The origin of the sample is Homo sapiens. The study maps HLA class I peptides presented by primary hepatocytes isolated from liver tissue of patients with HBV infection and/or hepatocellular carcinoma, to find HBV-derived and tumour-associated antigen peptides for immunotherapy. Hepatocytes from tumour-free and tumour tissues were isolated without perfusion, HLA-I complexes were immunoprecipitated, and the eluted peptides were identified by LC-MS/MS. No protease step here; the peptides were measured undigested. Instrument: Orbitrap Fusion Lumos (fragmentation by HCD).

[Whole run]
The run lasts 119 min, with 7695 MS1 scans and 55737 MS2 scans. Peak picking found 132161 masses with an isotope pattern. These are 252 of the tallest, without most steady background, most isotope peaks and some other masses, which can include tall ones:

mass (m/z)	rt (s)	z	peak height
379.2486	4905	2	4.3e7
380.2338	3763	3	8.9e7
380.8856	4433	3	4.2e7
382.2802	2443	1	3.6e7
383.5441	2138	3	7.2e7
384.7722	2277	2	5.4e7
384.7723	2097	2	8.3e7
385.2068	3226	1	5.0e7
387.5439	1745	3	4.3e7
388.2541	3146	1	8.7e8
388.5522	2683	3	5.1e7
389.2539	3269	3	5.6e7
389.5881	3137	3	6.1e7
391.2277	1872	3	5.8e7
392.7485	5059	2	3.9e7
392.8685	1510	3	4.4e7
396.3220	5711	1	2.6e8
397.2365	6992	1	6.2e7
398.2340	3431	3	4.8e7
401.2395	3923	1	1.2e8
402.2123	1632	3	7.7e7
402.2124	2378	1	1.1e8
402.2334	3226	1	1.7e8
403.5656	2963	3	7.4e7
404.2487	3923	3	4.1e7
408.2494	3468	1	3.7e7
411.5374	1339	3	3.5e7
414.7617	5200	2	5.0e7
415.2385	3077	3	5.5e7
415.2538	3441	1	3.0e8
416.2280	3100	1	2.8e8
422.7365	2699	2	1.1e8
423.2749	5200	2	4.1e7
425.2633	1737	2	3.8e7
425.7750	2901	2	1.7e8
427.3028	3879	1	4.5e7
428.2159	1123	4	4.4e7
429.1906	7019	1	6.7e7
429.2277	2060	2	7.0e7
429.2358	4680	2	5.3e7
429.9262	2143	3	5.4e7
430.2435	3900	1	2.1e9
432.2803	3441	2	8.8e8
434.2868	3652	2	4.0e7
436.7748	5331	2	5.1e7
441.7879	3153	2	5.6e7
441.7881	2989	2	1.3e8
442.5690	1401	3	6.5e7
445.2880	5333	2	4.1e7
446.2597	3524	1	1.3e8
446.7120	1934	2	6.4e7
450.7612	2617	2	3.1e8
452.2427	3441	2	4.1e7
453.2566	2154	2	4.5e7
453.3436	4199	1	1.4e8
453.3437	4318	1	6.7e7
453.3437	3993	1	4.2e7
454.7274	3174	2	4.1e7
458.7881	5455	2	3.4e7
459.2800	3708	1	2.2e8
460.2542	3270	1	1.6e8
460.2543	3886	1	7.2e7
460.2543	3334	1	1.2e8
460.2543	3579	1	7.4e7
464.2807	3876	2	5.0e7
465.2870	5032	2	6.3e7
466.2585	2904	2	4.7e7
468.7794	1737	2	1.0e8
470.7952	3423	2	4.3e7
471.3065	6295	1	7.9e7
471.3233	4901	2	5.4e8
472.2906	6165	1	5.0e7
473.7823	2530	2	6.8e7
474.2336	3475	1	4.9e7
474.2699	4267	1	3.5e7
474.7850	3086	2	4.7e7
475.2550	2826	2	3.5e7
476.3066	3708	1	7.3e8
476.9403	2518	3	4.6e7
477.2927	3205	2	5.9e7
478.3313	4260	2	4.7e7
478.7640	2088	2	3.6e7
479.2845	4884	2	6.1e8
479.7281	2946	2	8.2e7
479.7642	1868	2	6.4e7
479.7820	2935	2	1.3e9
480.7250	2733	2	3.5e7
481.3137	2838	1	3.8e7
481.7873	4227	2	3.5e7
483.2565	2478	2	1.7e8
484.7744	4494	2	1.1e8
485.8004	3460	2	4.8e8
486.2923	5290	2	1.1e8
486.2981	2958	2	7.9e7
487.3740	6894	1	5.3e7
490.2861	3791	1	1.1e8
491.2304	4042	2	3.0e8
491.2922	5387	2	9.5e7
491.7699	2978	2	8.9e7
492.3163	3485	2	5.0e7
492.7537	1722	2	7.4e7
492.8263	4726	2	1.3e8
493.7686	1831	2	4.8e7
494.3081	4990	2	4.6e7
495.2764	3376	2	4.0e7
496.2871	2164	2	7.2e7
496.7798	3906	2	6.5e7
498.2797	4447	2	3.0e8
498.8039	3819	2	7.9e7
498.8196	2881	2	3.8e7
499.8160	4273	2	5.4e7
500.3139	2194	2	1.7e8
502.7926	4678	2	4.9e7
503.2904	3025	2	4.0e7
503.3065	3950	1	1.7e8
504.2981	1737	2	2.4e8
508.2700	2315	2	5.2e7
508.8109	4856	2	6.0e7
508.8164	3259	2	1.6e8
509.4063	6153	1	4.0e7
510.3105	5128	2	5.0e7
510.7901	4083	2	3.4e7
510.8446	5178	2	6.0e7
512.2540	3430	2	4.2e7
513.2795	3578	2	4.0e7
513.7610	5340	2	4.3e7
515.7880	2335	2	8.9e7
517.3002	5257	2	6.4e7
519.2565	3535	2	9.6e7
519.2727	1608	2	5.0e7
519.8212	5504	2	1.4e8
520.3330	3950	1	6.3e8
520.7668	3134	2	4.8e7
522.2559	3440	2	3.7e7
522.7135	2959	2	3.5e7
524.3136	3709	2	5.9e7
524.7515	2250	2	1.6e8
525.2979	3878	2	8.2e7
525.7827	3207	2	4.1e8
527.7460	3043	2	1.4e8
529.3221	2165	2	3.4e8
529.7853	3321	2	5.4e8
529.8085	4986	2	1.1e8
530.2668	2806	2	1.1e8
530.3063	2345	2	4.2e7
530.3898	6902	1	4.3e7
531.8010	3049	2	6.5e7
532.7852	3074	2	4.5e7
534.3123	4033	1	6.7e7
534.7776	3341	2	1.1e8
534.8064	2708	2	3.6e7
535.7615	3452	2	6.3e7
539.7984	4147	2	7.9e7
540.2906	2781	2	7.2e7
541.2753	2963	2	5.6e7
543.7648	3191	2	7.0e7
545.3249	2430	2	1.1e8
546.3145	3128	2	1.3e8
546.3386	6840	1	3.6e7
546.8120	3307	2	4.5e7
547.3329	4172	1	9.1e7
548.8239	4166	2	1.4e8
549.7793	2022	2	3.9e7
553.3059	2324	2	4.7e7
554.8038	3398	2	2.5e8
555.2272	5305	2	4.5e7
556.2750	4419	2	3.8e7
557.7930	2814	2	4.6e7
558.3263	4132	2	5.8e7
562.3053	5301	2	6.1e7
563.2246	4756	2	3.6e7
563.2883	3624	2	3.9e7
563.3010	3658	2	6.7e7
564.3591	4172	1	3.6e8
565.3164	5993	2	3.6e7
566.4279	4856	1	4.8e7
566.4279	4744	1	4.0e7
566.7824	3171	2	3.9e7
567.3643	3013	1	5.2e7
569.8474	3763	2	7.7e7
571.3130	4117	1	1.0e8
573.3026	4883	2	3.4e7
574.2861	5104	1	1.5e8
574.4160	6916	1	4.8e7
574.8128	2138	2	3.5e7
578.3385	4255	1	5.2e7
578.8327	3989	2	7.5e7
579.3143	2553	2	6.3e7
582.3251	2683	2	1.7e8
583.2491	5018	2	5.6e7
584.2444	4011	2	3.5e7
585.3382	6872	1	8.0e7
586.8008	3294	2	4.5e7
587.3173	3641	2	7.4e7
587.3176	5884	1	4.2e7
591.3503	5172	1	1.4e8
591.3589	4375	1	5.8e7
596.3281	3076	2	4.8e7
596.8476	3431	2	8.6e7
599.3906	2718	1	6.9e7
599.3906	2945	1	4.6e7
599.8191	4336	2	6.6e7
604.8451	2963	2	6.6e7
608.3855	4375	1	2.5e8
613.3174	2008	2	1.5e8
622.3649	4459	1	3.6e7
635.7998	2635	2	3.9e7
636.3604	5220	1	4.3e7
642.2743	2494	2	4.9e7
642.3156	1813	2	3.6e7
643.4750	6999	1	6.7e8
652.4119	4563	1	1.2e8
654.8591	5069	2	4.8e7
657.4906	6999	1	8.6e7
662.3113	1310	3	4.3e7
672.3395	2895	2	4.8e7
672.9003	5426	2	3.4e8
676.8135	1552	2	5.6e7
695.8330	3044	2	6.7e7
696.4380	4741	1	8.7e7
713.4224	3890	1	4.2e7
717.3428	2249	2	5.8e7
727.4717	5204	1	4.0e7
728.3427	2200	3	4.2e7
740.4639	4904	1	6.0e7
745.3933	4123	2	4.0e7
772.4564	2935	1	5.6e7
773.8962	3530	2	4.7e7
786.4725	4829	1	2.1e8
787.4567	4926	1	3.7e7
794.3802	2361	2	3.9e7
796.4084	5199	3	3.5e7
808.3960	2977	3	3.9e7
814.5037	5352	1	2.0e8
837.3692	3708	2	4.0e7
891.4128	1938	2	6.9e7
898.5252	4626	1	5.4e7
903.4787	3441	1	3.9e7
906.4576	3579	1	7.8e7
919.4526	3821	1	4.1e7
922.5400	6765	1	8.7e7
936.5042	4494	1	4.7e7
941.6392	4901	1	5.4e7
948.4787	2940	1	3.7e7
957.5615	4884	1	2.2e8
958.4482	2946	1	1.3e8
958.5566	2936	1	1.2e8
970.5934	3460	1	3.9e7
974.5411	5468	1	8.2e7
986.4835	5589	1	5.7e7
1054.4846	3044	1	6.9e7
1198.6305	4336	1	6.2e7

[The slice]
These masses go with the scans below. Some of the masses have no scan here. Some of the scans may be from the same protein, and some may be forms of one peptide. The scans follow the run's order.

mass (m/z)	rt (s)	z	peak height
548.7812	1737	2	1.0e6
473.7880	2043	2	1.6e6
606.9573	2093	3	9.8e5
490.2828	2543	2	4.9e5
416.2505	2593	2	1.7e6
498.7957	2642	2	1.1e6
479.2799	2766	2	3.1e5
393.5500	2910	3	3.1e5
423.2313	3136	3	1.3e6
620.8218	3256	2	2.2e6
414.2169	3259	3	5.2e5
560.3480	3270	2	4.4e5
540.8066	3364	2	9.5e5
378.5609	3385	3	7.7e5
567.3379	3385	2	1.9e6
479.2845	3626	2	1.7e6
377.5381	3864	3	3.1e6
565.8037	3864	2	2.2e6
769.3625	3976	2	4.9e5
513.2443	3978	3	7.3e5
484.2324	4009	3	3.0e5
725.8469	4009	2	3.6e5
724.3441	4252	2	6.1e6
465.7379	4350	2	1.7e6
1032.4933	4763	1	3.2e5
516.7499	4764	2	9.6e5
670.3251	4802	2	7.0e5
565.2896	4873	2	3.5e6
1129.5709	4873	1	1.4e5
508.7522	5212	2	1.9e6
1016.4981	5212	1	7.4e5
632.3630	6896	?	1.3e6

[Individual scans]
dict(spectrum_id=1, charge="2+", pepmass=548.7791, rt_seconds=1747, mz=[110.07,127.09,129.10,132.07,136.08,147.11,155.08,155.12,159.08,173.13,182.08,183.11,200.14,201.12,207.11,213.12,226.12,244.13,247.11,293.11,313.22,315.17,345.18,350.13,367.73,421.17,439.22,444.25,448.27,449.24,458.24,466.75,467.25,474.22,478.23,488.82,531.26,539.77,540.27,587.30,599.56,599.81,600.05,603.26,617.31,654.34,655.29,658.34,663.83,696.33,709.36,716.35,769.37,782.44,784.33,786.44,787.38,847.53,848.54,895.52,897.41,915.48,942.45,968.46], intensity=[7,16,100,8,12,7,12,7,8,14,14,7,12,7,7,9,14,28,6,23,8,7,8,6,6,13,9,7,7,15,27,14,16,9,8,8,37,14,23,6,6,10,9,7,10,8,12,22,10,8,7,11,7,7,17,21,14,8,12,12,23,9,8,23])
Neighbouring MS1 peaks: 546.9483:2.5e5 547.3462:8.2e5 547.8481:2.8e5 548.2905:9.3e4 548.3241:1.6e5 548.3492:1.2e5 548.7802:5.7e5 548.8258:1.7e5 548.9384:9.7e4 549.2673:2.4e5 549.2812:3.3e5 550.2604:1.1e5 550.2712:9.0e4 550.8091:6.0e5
Best hit: KAIETDKEY
Probability correct: 99%
Lower-ranked matches: none
Source protein: Tyrosine-protein kinase JAK1 (JAK1, P23458)
Explained peaks:
b_8²⁺ 458.24
y_7 897.41
precursor-NH3²⁺ 540.27
y_2-H2O 293.11
y_8 968.46
b_6 658.34
b_7 786.44
y_6 784.33
b_8-H2O²⁺ 449.24
y_1 182.08
precursor-H2O²⁺ 539.77
y_5 655.29
b_2 200.14
Y immonium 136.08
b_4-NH3²⁺ 213.12
b_8 915.48
y_3 439.22
int ETDK 474.22
b_3 313.22
int TDK 345.18
b_2-NH3 183.11

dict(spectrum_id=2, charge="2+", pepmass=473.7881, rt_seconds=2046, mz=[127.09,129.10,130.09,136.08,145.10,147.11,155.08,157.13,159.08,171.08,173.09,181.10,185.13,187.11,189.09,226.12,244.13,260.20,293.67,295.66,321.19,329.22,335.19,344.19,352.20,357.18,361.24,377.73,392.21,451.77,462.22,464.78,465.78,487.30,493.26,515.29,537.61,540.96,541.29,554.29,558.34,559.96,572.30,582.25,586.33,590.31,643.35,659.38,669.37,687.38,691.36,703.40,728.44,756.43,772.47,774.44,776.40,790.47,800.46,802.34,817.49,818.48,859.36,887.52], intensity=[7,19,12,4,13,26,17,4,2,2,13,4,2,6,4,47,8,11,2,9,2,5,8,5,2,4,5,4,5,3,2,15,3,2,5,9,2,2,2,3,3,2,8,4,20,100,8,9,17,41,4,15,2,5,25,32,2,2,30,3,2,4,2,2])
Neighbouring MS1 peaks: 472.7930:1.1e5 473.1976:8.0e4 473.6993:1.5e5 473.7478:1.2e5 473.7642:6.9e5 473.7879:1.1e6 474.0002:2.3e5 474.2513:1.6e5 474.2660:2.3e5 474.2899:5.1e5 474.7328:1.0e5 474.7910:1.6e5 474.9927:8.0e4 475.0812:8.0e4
Best hit: RTSGLATLK
Probability correct: 90%
Lower-ranked matches: KRETATLK (10%)
Different peptides fit this precursor.
Source protein: BTB/POZ domain-containing protein 7 (BTBD7, Q9P203)
Explained peaks under the best match:
b_7 687.38
b_8 800.46
y_1 147.11
a_8 772.47
b_6 586.33
y_1-H2O 129.10
b_7-H2O 669.37
precursor-H2O²⁺ 464.78
y_1-NH3 130.09
y_2 260.20
b_5 515.29
a_7 659.38
b_7-H2O²⁺ 335.19
b_7²⁺ 344.19
y_3 361.24
a_6 558.34
a_5 487.30
y_8 790.47
b_6²⁺ 293.67
Likely co-fragmented peptide: ATALPTGTSK, charge 2, m/z 473.76; its peaks: b_2 173.09, b_3 244.13, y_4 392.21, y_5 493.26, y_6 590.31, y_7 703.40, y_8 774.44

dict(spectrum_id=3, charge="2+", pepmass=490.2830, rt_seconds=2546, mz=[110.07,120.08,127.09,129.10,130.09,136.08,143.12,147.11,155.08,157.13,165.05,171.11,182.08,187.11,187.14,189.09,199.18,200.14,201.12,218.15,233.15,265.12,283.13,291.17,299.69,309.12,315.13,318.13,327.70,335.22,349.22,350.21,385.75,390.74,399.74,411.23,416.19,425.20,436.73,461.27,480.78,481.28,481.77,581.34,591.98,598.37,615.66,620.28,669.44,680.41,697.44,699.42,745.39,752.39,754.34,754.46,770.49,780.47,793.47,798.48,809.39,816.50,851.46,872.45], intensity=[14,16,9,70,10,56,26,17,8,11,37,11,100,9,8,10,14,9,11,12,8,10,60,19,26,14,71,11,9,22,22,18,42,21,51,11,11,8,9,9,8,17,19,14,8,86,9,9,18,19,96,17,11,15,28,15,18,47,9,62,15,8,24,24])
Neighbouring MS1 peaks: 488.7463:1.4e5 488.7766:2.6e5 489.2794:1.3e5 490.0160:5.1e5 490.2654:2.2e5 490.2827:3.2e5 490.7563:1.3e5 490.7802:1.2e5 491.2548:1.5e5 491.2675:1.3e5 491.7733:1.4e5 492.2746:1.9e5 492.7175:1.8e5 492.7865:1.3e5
Best hit: KVRVDVTY
Probability correct: 99%
Lower-ranked matches: none
Source protein: Small ribosomal subunit protein eS4, Y isoform 1 (RPS4Y1, P22090)
Explained peaks:
y_1 182.08
b_6 697.44
b_5 598.37
b_7 798.48
y_2 283.13
Y immonium 136.08
b_7²⁺ 399.74
b_7-H2O 780.47
b_5²⁺ 299.69
y_7 851.46
b_6²⁺ 349.22
b_7-H2O²⁺ 390.74
b_5-NH3²⁺ 291.17
b_6-NH3 680.41
precursor-NH3²⁺ 481.77
a_7 770.49
a_6 669.44
precursor-H2O²⁺ 481.28
b_5-NH3 581.34
int VT 201.12
y_2-H2O 265.12

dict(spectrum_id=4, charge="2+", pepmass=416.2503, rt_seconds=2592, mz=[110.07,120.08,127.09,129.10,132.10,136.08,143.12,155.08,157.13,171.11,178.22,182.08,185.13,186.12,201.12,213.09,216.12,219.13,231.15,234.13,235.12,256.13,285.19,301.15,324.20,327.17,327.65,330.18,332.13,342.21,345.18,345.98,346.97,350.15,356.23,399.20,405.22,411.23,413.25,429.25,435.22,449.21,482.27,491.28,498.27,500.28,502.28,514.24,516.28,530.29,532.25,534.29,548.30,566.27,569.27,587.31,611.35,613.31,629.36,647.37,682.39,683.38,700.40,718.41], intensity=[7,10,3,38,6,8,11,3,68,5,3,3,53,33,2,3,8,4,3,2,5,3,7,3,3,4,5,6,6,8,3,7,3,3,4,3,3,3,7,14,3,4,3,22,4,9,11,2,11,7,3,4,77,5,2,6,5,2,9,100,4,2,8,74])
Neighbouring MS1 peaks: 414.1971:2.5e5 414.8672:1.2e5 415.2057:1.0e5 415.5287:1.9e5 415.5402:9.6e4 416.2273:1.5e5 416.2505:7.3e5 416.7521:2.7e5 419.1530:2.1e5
Best hit: IAVGKGSSL
Probability correct: 99%
Lower-ranked matches: none
Source protein: CCN family member 1 (CCN1, O00622)
Explained peaks:
y_7 647.37
y_6 548.30
y_8 718.41
a_2 157.13
b_2 185.13
int GK 186.12
y_5 491.28
int AV-CO 143.12
y_7-H2O 629.36
b_8 700.40
int VGKG 342.21
int VGK 285.19
y_6-H2O 530.29
y_1 132.10
int GKGS 330.18
int AV 171.11
y_2 219.13
b_8-H2O 682.39
int AVGK 356.23
y_4-H2O 345.18
y_2-H2O 201.12

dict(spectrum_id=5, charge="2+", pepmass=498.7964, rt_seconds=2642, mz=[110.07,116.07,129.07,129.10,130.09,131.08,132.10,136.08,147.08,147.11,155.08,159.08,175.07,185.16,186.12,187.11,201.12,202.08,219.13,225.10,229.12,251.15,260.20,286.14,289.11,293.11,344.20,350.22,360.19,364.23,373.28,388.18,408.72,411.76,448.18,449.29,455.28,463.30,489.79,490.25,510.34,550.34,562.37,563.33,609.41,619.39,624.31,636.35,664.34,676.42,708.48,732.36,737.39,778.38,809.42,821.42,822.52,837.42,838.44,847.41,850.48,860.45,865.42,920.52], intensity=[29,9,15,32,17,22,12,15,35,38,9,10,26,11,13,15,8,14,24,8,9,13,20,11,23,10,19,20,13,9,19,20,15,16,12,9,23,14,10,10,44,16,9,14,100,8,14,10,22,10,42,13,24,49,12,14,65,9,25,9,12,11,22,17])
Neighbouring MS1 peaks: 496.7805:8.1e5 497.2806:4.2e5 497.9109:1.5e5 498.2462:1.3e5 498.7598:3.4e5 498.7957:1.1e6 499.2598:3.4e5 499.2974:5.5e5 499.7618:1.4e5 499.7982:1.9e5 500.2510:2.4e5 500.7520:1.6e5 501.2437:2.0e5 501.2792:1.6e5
Best hit: SSNVVHLIK
Probability correct: 99%
Lower-ranked matches: none
Source protein: Integrin beta-2 (ITGB2, P05107)
Explained peaks:
y_5 609.41
y_7 822.52
y_4 510.34
y_6 708.48
y_1 147.11
a_2 147.08
y_1-H2O 129.10
H immonium 110.07
b_2 175.07
b_7 737.39
b_3 289.11
y_8²⁺ 455.28
int VHL 350.22
b_4 388.18
y_2 260.20
y_3 373.28
y_1-NH3 130.09
y_7²⁺ 411.76
int SN 202.08
b_6 624.31
int VHLI 463.30
int HL 251.15
a_4 360.19
b_8 850.48
precursor-H2O²⁺ 489.79
int VVHL 449.29
int HLI 364.23

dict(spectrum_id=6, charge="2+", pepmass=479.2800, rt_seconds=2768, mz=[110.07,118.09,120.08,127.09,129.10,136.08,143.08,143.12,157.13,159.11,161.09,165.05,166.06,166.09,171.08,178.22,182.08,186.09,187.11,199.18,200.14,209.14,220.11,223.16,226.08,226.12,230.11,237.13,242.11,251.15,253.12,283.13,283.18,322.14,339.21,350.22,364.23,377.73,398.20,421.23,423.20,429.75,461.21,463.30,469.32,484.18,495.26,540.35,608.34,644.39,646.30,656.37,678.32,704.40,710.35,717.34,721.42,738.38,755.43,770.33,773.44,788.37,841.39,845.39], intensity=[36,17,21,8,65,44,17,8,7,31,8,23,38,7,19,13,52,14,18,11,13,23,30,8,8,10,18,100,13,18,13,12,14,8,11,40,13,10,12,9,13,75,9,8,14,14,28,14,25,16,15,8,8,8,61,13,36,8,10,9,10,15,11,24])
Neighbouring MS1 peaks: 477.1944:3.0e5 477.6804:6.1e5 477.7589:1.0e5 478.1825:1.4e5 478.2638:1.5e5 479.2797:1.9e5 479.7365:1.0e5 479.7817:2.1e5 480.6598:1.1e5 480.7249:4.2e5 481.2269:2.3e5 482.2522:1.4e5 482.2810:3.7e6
Best hit: VHLIKNAY
Probability correct: 99%
Lower-ranked matches: none
Source protein: Integrin beta-2 (ITGB2, P05107)
Explained peaks:
b_2 237.13
y_7²⁺ 429.75
y_1 182.08
Y immonium 136.08
b_3 350.22
H immonium 110.07
y_6 721.42
y_4 495.26
y_5 608.34
a_2 209.14
int LIKN 469.32
int HLI 364.23
y_2 253.12
y_7-NH3²⁺ 421.23
b_4 463.30
y_6-NH3 704.40

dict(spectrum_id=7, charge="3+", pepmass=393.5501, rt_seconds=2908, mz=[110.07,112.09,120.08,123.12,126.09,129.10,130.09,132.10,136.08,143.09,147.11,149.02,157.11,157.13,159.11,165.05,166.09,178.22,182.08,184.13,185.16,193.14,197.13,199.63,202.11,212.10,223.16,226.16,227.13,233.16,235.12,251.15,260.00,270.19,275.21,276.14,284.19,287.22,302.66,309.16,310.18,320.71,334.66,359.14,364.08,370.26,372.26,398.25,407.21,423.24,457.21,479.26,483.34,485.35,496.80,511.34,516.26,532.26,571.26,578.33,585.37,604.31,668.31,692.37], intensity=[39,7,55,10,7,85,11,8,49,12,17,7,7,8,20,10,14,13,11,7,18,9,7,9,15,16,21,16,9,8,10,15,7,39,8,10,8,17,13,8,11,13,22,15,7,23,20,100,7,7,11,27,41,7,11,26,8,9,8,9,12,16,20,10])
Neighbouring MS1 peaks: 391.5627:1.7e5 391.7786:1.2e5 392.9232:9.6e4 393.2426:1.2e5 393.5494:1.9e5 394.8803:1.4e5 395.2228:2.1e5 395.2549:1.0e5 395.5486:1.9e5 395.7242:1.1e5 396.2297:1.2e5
Best hit: RLQLPNM[+15.9949]KY
Probability correct: 99%
Lower-ranked matches: none
Source protein: Fermitin family homolog 2 (FERMT2, Q96AC1)
Explained peaks:
b_3 398.25
Y immonium 136.08
a_4 483.34
b_2 270.19
b_4 511.34
a_3 370.26
y_5²⁺ 334.66
y_5 668.31
y_5-CH4SO 604.31
int PNM[+15.9949] 359.14
y_5-CH4SO²⁺ 302.66
y_3 457.21
y_2 310.18
y_1 182.08
b_3²⁺ 199.63
y_4 571.26
R-NH3 immonium 112.09

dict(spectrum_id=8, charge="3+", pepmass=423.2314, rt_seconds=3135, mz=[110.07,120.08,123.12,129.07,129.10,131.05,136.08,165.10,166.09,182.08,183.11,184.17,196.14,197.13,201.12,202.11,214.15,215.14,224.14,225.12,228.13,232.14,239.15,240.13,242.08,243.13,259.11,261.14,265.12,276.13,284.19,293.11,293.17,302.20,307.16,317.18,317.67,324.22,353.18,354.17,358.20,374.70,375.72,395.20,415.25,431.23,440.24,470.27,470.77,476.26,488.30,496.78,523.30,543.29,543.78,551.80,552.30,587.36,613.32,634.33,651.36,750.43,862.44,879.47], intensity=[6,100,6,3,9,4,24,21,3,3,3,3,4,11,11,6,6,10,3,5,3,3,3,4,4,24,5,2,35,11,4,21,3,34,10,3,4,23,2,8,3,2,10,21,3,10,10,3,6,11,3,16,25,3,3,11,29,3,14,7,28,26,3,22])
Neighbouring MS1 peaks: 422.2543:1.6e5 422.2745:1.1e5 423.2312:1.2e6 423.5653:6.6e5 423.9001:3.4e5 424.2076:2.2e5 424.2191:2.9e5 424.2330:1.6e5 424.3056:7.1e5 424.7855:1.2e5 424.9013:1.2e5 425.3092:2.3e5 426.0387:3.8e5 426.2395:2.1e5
Best hit: FQIEVQKGRY
Probability correct: 99%
Lower-ranked matches: none
Source protein: Tyrosine-protein kinase JAK1 (JAK1, P23458)
Explained peaks:
F immonium 120.08
y_9-NH3²⁺ 552.30
y_5 651.36
y_6 750.43
y_4 523.30
Y immonium 136.08
int IE 243.13
y_7 879.47
y_3 395.20
y_8²⁺ 496.78
y_9-H2O²⁺ 551.80
b_2 276.13
int IE-CO 215.14
y_6²⁺ 375.72
y_7²⁺ 440.24
y_7-H2O²⁺ 431.23
y_5-NH3 634.33
b_2-NH3 259.11
int IE-H2O 225.12
y_5-NH3²⁺ 317.67
y_7-NH3 862.44
int VQ 228.13
y_1 182.08

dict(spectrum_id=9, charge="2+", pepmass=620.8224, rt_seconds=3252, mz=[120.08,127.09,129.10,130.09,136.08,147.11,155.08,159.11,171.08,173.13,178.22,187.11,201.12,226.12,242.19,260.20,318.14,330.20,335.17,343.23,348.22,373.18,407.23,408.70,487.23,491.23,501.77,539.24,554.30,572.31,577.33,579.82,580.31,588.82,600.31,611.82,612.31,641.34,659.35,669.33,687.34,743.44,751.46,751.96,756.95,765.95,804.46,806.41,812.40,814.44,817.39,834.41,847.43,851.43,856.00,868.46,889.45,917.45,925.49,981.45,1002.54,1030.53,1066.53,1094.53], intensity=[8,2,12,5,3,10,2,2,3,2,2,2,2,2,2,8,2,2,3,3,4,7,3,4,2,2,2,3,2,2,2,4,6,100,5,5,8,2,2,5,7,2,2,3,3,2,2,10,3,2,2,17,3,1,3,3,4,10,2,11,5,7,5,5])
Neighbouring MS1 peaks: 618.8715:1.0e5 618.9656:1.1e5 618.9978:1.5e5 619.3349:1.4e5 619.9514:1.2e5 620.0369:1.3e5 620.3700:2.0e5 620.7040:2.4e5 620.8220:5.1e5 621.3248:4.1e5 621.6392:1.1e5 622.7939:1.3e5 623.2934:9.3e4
Best hit: RTDNISFM[+15.9949]LK
Probability correct: 99%
Lower-ranked matches: none
Source protein: Tyrosine-protein kinase JAK1 (JAK1, P23458)
Explained peaks:
precursor-CH4SO²⁺ 588.82
b_7 834.41
y_1-H2O 129.10
b_8 981.45
b_8-CH4SO 917.45
a_7 806.41
y_1 147.11
y_2 260.20
precursor-NH3²⁺ 612.31
F immonium 120.08
b_6 687.34
b_9-CH4SO 1030.53
b_3 373.18
y_1-NH3 130.09
b_6-H2O 669.33
b_9 1094.53
b_5 600.31
a_9 1066.53
precursor-H2O²⁺ 611.82
b_7-H2O²⁺ 408.70
y_3-CH4SO 343.23
y_3 407.23
b_6-H2O²⁺ 335.17
y_7 868.46
b_8²⁺ 491.23
y_5-CH4SO 577.33
a_5 572.31
y_5 641.34
y_2-H2O 242.19
y_4 554.30
a_6 659.35
b_7-NH3 817.39
b_4 487.23
y_7-CH4SO 804.46
y_7-NH3 851.43

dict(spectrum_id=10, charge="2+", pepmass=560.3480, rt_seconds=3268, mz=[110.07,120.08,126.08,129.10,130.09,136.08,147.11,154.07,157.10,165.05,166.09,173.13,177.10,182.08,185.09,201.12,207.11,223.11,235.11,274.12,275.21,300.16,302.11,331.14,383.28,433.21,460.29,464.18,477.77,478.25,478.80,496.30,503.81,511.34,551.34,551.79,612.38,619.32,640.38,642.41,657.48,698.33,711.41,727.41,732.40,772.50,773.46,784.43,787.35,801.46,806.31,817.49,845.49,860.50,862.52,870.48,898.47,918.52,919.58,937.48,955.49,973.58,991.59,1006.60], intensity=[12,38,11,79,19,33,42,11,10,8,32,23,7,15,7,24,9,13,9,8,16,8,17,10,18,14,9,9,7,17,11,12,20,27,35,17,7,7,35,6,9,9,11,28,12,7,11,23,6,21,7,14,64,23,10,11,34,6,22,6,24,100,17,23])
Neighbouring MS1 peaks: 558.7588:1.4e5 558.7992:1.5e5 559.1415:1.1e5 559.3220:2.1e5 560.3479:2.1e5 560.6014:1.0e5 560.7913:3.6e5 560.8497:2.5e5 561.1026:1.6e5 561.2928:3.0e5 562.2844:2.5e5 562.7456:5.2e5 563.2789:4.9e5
Best hit: LSFDRILKK
Probability correct: 99%
Lower-ranked matches: none
Source protein: Tyrosine-protein kinase JAK1 (JAK1, P23458)
Explained peaks:
b_8 973.58
y_1-H2O 129.10
b_7 845.49
y_1 147.11
F immonium 120.08
precursor-H2O²⁺ 551.34
b_2 201.12
y_8 1006.60
a_2 173.13
y_7 919.58
y_8²⁺ 503.81
y_1-NH3 130.09
y_2 275.21
a_7 817.49
b_6 732.40
y_7²⁺ 460.29
y_5 657.48
b_5 619.32
y_6 772.50
Likely co-fragmented peptide: RLLQESGNGF, charge 2, m/z 560.79; its peaks: y_1 166.09, y_2 223.11, b_3 383.28, b_4 511.34, b_5 640.38, b_6 727.41, b_7 784.43, b_8 898.47, b_9 955.49

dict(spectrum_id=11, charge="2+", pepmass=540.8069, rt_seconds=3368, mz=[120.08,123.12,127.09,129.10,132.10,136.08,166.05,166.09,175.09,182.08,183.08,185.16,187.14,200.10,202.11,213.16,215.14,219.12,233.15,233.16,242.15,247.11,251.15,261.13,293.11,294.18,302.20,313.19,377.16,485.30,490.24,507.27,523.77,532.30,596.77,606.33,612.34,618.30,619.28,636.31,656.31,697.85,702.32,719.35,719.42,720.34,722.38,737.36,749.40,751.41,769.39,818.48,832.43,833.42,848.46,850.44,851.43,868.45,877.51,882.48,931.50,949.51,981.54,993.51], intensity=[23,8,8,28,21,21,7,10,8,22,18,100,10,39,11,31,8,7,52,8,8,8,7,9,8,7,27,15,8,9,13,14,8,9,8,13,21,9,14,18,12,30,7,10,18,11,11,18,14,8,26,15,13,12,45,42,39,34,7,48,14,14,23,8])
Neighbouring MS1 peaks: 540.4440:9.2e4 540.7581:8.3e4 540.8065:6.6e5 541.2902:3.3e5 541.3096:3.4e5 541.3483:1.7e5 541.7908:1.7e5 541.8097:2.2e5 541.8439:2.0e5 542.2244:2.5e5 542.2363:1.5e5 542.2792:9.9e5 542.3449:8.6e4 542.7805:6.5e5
Best hit: VLQQHLETL
Probability correct: 99%
Lower-ranked matches: none
Source protein: High mobility group protein 20A (HMG20A, Q9NP66)
Explained peaks:
a_2 185.16
y_2 233.15
b_7 848.46
y_7-H2O 850.44
y_7-NH3 851.43
y_7 868.45
b_2 213.16
y_8 981.54
y_1 132.10
y_5 612.34
b_6 719.42
b_8 949.51
b_8-H2O 931.50
int LQQH 507.27
b_5 606.33
y_6-H2O 722.38
precursor-NH3²⁺ 532.30
int LQ 242.15
y_2-H2O 215.14
int HL 251.15

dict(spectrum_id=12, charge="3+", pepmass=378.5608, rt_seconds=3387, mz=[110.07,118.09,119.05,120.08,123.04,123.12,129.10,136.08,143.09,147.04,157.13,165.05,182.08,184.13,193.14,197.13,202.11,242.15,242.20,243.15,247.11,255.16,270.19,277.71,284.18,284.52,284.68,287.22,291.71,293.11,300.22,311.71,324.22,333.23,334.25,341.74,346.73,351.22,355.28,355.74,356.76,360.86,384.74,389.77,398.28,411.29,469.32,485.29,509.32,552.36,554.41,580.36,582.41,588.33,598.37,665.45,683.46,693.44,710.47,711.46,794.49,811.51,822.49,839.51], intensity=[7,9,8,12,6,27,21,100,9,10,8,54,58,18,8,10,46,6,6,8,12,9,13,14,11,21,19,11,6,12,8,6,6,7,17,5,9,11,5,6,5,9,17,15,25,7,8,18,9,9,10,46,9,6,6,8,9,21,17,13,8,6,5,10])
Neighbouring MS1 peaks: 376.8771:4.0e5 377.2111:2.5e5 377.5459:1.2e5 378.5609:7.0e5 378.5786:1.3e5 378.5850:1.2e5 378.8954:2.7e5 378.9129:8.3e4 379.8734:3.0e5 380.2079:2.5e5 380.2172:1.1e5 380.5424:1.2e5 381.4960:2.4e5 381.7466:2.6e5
Best hit: RIKAIQLEY
Probability correct: 99%
Lower-ranked matches: none
Source protein: 26S proteasome non-ATPase regulatory subunit 3 (PSMD3, O43242)
Explained peaks:
Y immonium 136.08
y_1 182.08
b_6-NH3 693.44
b_6 710.47
b_2 270.19
y_2-H2O 293.11
a_5 554.41
b_6-H2O²⁺ 346.73
b_5 582.41
b_4 469.32
b_6²⁺ 355.74
b_5²⁺ 291.71
a_2 242.20

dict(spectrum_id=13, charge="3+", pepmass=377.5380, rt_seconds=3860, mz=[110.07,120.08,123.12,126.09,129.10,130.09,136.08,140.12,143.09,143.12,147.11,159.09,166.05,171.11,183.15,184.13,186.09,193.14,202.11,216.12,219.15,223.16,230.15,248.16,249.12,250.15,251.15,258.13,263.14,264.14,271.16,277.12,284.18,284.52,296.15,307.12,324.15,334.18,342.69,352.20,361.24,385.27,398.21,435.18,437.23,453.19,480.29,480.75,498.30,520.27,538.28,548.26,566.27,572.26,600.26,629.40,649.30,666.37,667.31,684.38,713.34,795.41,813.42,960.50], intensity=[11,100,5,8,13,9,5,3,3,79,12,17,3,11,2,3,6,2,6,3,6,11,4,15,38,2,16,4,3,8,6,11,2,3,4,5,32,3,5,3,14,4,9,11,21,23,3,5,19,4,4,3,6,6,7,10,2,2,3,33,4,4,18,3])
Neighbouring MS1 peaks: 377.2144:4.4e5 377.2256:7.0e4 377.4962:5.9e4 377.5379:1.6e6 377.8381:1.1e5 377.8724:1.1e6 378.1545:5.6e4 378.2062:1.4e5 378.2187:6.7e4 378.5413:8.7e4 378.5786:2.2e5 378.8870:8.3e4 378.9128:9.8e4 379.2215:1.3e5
Best hit: AVFEWHITK
Probability correct: 99%
Lower-ranked matches: none
Source protein: Peroxisomal multifunctional enzyme type 2 (HSD17B4, P51659)
Explained peaks:
F immonium 120.08
a_2 143.12
int FE-CO 249.12
y_5 684.38
int WH 324.15
int EWH 453.19
int WHI 437.23
y_4 498.30
y_6 813.42
W immonium 159.09
int HI 251.15
y_2 248.16
y_3 361.24
y_1-H2O 129.10
y_1 147.11
H immonium 110.07
int EWH-H2O 435.18
int FE 277.12
b_2 171.11
int HI-CO 223.16
y_6-H2O²⁺ 398.21
y_1-NH3 130.09
int FEWH 600.26
int EWHI 566.27
y_7²⁺ 480.75
y_5²⁺ 342.69
y_6-H2O 795.41
int WHIT 538.28
int WH-CO 296.15
y_2-H2O 230.15
int HIT 352.20
y_5-NH3²⁺ 334.18
y_4-H2O 480.29
y_7 960.50
y_5-H2O 666.37

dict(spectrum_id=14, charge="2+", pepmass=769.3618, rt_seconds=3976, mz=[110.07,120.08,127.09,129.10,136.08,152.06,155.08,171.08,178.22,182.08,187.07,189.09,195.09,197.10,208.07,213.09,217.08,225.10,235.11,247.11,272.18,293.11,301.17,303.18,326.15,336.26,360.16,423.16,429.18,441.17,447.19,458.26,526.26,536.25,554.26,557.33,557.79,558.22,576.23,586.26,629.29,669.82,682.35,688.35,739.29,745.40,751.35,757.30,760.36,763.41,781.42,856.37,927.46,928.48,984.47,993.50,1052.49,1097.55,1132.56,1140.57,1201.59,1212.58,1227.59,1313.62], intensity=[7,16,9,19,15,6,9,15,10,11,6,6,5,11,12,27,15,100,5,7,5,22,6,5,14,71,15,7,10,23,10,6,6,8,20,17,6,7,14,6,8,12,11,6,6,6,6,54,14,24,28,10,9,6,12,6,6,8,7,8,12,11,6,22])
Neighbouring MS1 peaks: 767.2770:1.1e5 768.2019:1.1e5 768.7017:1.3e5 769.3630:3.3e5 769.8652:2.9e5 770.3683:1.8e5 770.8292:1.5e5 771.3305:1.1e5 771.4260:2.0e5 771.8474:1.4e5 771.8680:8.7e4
Best hit: SHTDIKVPDFSEY
Probability correct: 99%
Lower-ranked matches: none
Source protein: Putative cytochrome b-c1 complex subunit Rieske-like protein 1 (UQCRFS1P1, P0C7P4) (or a close relative)
Explained peaks:
b_2 225.10
y_6 757.30
b_7 781.42
int PD 213.09
b_7-H2O 763.41
b_4 441.17
y_2-H2O 293.11
y_11 1313.62
b_5 554.26
F immonium 120.08
int TD 217.08
int PDF 360.16
Y immonium 136.08
b_3 326.15
precursor-H2O²⁺ 760.36
int PDFSE 576.23
y_8 984.47
b_12-H2O²⁺ 669.82
y_1 182.08
b_6 682.35
y_10 1212.58
a_2 197.10
y_7 856.37
int PDFS 447.19
b_5-H2O 536.25
y_9 1097.55
b_10 1140.57
H immonium 110.07
b_4-H2O 423.16
b_9 993.50
b_11 1227.59
y_6-H2O 739.29
a_5 526.26
int TD-CO 189.09
int TDIK 458.26
int FS 235.11

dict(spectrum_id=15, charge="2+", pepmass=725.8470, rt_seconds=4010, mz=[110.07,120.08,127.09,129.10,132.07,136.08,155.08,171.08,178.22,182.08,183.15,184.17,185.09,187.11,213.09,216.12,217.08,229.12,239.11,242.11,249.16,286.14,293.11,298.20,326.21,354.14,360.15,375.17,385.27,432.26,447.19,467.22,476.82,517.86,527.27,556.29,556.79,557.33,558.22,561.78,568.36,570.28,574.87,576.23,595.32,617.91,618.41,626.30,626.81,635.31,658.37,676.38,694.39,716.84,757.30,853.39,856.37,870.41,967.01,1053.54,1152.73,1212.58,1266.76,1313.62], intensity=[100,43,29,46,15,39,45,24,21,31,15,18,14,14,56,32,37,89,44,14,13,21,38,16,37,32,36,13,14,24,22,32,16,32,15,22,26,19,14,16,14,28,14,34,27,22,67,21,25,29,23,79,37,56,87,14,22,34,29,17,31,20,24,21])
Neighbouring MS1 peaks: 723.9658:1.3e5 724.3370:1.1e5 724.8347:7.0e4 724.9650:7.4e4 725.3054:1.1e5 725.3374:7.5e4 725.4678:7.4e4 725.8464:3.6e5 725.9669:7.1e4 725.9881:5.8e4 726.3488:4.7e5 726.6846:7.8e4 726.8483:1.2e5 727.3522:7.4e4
Against scan 14, this peptide measures about 87.03 Da lighter. Recurring here: that scan's y_1, y_6, y_7, y_10 and y_11. Moved by the same mass: that scan's b_3 to 239.11 (b_2 here), b_4 to 354.14 (b_3 here), b_5 to 467.22 (b_4 here), b_6 to 595.32 (b_5 here), b_7 to 694.39 (b_6 here).
Best hit: HTDIKVPDFSEY
Probability correct: 99%
Lower-ranked matches: none
Source protein: Putative cytochrome b-c1 complex subunit Rieske-like protein 1 (UQCRFS1P1, P0C7P4) (or a close relative)
Explained peaks:
H immonium 110.07
int DI 229.12
y_6 757.30
b_6-H2O 676.38
precursor-H2O²⁺ 716.84
int PD 213.09
b_2 239.11
F immonium 120.08
Y immonium 136.08
y_2-H2O 293.11
b_6 694.39
int TD 217.08
int PDF 360.15
int PDFSE 576.23
b_3 354.14
b_4 467.22
y_1 182.08
b_11²⁺ 635.31
b_5 595.32
b_11-H2O²⁺ M+1 626.81
int PDFS 447.19
y_7 856.37
b_11-H2O²⁺ 626.30
y_11 1313.62
y_10 1212.58
b_9 1053.54
b_10-H2O²⁺ 561.78
b_9²⁺ 527.27
int PD-CO 185.09

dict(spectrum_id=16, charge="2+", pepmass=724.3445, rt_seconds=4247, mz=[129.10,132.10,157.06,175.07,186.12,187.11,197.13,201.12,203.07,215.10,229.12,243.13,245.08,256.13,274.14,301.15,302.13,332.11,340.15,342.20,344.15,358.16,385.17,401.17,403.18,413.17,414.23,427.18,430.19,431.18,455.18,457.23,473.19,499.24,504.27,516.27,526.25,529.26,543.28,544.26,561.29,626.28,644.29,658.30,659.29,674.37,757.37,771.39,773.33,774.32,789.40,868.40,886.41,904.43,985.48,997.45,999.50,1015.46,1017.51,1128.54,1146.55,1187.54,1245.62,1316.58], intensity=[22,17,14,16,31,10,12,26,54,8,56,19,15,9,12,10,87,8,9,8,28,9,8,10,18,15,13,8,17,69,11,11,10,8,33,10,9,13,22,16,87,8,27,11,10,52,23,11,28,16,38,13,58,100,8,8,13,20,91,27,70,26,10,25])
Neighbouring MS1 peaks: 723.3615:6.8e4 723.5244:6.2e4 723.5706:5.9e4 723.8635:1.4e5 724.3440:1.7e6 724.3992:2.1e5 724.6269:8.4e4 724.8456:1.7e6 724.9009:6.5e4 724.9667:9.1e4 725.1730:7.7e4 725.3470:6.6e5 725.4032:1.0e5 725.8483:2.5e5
Best hit: SDVELDDLGKDEL
Probability correct: 99%
Lower-ranked matches: none
Source protein: Protein disulfide-isomerase A6 (PDIA6, Q15084)
Explained peaks:
y_8 904.43
y_9 1017.51
b_3 302.13
y_5 561.29
y_10 1146.55
b_4 431.18
y_8-H2O 886.41
int VE 229.12
b_2 203.07
y_6 674.37
y_7 789.40
y_4 504.27
int GK 186.12
int DVE 344.15
y_10-H2O 1128.54
b_11 1187.54
int VE-CO 201.12
b_12 1316.58
y_5-H2O 543.28
y_2-H2O 243.13
a_4 403.18
y_1 132.10
int GKDE 430.19
b_5 544.26
b_7 774.32
a_2 175.07
int DE 245.08
b_4-H2O 413.17
int DLGK 414.23
y_9-H2O 999.50
a_3 274.14
y_7-H2O 771.39
int DVEL 457.23
b_6 659.29
y_11 1245.62
int DV-CO 187.11
int GKD 301.15
int ELDD 473.19
a_5 516.27
int DDLG 401.17
y_3-H2O 358.16
b_5-H2O 526.25
int DV 215.10
int VEL 342.20

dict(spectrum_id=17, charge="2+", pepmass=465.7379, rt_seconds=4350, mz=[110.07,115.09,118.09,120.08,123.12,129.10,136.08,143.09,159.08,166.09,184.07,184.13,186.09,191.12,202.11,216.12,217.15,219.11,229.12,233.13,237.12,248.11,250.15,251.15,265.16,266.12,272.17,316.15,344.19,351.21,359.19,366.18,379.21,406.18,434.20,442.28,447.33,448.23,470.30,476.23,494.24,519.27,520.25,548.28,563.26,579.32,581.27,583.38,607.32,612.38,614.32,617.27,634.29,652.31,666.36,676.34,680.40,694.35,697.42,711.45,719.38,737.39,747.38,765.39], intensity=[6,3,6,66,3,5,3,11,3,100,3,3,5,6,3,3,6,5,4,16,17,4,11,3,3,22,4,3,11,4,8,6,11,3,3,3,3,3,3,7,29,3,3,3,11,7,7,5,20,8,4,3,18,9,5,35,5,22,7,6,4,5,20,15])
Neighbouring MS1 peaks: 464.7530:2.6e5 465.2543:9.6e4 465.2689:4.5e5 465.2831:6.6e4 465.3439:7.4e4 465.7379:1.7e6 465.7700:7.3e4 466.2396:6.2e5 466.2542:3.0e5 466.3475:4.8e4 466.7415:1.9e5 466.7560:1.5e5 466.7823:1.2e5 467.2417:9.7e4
Best hit: GAHLDLSAF
Probability correct: 99%
Lower-ranked matches: none
Source protein: Splicing factor 3A subunit 3 (SF3A3, Q12874)
Explained peaks:
y_1 166.09
F immonium 120.08
b_7-H2O 676.34
b_5 494.24
b_7 694.35
b_3 266.12
b_8-H2O 747.38
b_6 607.32
y_2 237.12
b_8 765.39
b_4 379.21
a_6 579.32
b_5-H2O 476.23
H immonium 110.07
int HLD 366.18
a_8 737.39
a_7 666.36
y_2-H2O 219.11
a_4 351.21
b_3-H2O 248.11
int LD 229.12
int DLS 316.15
int HL 251.15
int SA 159.08

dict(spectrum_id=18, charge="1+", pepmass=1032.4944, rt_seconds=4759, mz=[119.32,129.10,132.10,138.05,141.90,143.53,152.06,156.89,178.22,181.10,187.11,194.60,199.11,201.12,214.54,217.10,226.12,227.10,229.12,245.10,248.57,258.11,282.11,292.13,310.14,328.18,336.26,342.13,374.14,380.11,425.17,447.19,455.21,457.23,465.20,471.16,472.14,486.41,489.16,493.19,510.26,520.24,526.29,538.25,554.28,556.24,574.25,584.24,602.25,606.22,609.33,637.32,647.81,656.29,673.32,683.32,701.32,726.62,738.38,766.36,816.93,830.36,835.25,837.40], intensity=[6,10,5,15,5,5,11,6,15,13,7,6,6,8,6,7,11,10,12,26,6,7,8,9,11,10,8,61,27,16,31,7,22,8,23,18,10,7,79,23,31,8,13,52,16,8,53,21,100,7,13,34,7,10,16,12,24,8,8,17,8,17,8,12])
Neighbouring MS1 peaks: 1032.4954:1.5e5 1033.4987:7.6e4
Best hit: M[+15.9949]PEDLVEAL
Probability correct: 99%
Lower-ranked matches: none
Source protein: Peroxisomal multifunctional enzyme type 2 (HSD17B4, P51659)
Explained peaks:
b_5 602.25
b_4 489.16
int PED 342.13
a_5 574.25
b_5-CH4SO 538.25
b_6-CH4SO 637.32
b_4-CH4SO 425.17
b_3 374.14
b_2 245.10
b_6 701.32
int PEDL 455.21
b_5-H2O 584.24
b_4-H2O 471.16
b_7 830.36
b_7-CH4SO 766.36
a_6 673.32
int PEDLV 554.28
b_2-CH4SO 181.10
b_8-CH4SO 837.40
int PEDLVE 683.32
b_3-CH4SO 310.14
int DLV 328.18
int EDLV 457.23
a_2 217.10
y_1 132.10

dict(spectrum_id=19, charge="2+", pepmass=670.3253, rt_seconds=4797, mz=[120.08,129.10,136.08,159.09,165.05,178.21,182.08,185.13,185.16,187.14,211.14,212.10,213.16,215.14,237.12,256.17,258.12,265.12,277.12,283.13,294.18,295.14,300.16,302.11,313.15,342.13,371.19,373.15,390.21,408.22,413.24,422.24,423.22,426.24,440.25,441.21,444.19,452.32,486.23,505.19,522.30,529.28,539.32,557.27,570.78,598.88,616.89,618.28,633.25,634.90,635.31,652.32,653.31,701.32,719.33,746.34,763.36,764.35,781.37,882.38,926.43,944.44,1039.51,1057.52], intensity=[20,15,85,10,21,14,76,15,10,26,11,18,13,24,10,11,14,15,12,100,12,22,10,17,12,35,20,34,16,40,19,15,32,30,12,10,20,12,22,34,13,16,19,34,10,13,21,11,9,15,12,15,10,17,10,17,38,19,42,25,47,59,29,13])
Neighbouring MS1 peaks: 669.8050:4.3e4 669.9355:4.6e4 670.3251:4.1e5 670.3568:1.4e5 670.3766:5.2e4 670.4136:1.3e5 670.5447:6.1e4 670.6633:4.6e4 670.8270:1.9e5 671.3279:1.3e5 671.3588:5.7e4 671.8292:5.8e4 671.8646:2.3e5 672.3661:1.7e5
Best hit: QPLTPDEYLTY
Probability correct: 99%
Lower-ranked matches: none
Source protein: Guanylate-binding protein 1 (GBP1, P32455)
Explained peaks:
y_2 283.13
Y immonium 136.08
y_1 182.08
b_8 944.44
b_8-H2O 926.43
b_7 781.37
b_7-H2O 763.36
int PDE 342.13
int PDEY 505.19
b_4-NH3 423.22
b_9-H2O 1039.51
int LT-CO 187.14
y_7-H2O 882.38
int LT 215.14
b_7-NH3 764.35
y_2-H2O 265.12
b_4-H2O 422.24
b_9 1057.52
b_4 440.25
int PDEYL 618.28
int PL 211.14
int PDEYLT 719.33
int PLTPDE 653.31

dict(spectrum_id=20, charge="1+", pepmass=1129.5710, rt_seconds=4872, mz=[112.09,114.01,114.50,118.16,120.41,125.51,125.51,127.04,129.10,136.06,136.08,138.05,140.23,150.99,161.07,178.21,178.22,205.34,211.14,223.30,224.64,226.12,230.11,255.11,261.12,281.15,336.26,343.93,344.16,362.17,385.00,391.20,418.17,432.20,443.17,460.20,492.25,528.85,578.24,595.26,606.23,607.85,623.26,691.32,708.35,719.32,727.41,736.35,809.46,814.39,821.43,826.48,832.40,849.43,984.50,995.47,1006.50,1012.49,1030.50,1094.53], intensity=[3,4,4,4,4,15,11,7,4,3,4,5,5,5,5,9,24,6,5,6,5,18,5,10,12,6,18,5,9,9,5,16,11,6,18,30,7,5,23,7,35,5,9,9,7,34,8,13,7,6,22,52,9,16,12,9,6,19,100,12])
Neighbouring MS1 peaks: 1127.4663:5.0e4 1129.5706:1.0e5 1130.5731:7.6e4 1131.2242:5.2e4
Best hit: GMDRYLIYV
Probability correct: 99%
Lower-ranked matches: none
Source protein: Integrin beta-2 (ITGB2, P05107)
Explained peaks:
y_6 826.48
b_5-NH3 606.23
b_6-NH3 719.32
b_4 460.20
a_7 821.43
b_8 1012.49
b_4-NH3 443.17
b_7 849.43
b_6 736.35
a_8 984.50
b_7-NH3 832.40
b_5 623.26
b_8-NH3 995.47
a_5 595.26
a_6 708.35
y_6-NH3 809.46
y_2 281.15
a_4 432.20
a_2 161.07
Y immonium 136.08
R-NH3 immonium 112.09

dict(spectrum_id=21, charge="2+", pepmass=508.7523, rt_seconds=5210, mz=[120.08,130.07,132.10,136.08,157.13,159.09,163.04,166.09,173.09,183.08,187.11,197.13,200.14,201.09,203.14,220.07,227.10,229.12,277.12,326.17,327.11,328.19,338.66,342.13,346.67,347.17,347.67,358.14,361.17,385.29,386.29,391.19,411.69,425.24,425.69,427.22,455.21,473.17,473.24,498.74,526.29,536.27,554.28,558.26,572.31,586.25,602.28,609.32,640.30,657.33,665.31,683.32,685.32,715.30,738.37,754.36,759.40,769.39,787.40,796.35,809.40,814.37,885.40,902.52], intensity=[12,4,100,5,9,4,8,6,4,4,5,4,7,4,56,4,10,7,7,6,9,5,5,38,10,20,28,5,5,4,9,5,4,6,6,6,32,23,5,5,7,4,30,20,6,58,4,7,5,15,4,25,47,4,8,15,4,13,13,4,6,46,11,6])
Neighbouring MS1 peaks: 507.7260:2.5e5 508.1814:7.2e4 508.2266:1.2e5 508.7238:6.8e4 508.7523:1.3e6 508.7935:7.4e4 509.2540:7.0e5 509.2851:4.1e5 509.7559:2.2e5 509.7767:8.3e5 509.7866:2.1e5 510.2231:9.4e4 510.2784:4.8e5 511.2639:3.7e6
Relative to scan 18, the neutral mass is about 16.00 Da lighter. The peaks in common include that scan's y_1. Moved by the same mass: that scan's b_3 to 358.14, b_4 to 473.17, b_5 to 586.25, b_6 to 685.32, b_7 to 814.37.
Best hit: MPEDLVEAL
Probability correct: 99%
Lower-ranked matches: none
Source protein: Peroxisomal multifunctional enzyme type 2 (HSD17B4, P51659)
Explained peaks:
y_1 132.10
b_5 586.25
y_2 203.14
b_6 685.32
b_7 814.37
int PED 342.13
int PEDL 455.21
int PEDLV 554.28
int PEDLVE 683.32
b_4 473.17
a_5 558.26
a_6 657.33
b_8 885.40
int PE 227.10
int DL 229.12
b_3 358.14
int DLV 328.19
b_7-H2O 796.35
int EA 201.09
int EA-CO 173.09
int EA-H2O 183.08

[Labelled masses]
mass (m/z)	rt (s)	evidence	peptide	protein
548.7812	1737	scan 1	KAIETDKEY	JAK1
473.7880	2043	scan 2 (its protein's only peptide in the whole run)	RTSGLATLK	BTBD7 (rests on one peptide)
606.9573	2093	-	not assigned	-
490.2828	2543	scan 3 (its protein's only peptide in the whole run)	KVRVDVTY	RPS4Y1 (rests on one peptide)
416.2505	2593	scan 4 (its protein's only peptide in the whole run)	IAVGKGSSL	CCN1 (rests on one peptide)
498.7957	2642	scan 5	SSNVVHLIK	ITGB2
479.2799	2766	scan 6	VHLIKNAY	ITGB2
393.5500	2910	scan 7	RLQLPNM[+15.9949]KY	FERMT2
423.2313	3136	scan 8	FQIEVQKGRY	JAK1
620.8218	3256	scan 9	RTDNISFM[+15.9949]LK	JAK1
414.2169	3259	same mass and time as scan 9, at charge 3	RTDNISFM[+15.9949]LK	JAK1
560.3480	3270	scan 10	LSFDRILKK	JAK1
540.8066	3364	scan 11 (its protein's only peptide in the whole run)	VLQQHLETL	HMG20A (rests on one peptide)
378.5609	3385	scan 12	RIKAIQLEY	PSMD3
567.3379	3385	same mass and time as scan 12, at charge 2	RIKAIQLEY	PSMD3
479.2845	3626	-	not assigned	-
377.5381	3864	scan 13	AVFEWHITK	HSD17B4
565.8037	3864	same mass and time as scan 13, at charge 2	AVFEWHITK	HSD17B4
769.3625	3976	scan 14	SHTDIKVPDFSEY	UQCRFS1P1 (or a close relative)
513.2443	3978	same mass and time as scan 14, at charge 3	SHTDIKVPDFSEY	UQCRFS1P1 (or a close relative)
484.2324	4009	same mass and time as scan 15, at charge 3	HTDIKVPDFSEY	UQCRFS1P1 (or a close relative)
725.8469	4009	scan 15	HTDIKVPDFSEY	UQCRFS1P1 (or a close relative)
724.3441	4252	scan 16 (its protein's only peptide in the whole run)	SDVELDDLGKDEL	PDIA6 (rests on one peptide)
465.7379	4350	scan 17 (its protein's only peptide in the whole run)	GAHLDLSAF	SF3A3 (rests on one peptide)
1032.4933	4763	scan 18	M[+15.9949]PEDLVEAL	HSD17B4
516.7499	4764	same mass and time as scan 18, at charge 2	M[+15.9949]PEDLVEAL	HSD17B4
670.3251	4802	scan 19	QPLTPDEYLTY	GBP1
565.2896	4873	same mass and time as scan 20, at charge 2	GMDRYLIYV	ITGB2
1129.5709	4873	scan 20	GMDRYLIYV	ITGB2
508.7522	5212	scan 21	MPEDLVEAL	HSD17B4
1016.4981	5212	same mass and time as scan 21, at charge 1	MPEDLVEAL	HSD17B4
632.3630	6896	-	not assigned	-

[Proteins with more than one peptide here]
- Scans 1, 8, 9 and 10: 4 peptides of Tyrosine-protein kinase JAK1 (JAK1, P23458). These scans cover residues 498-507, 532-541, 573-581 and 1026-1034 of its 1154 residues.
- Scans 5, 6 and 20: 3 peptides of Integrin beta-2 (ITGB2, P05107). These scans cover residues 349-360 and 681-689 of its 769 residues.
- Scans 13, 18 and 21: 2 peptides of Peroxisomal multifunctional enzyme type 2 (HSD17B4, P51659). These scans cover residues 205-213 and 648-656 of its 736 residues.
- Scans 14 and 15: 2 peptides of Putative cytochrome b-c1 complex subunit Rieske-like protein 1 (UQCRFS1P1, P0C7P4). These scans cover residues 88-100 of its 283 residues. Each could also come from a close relative.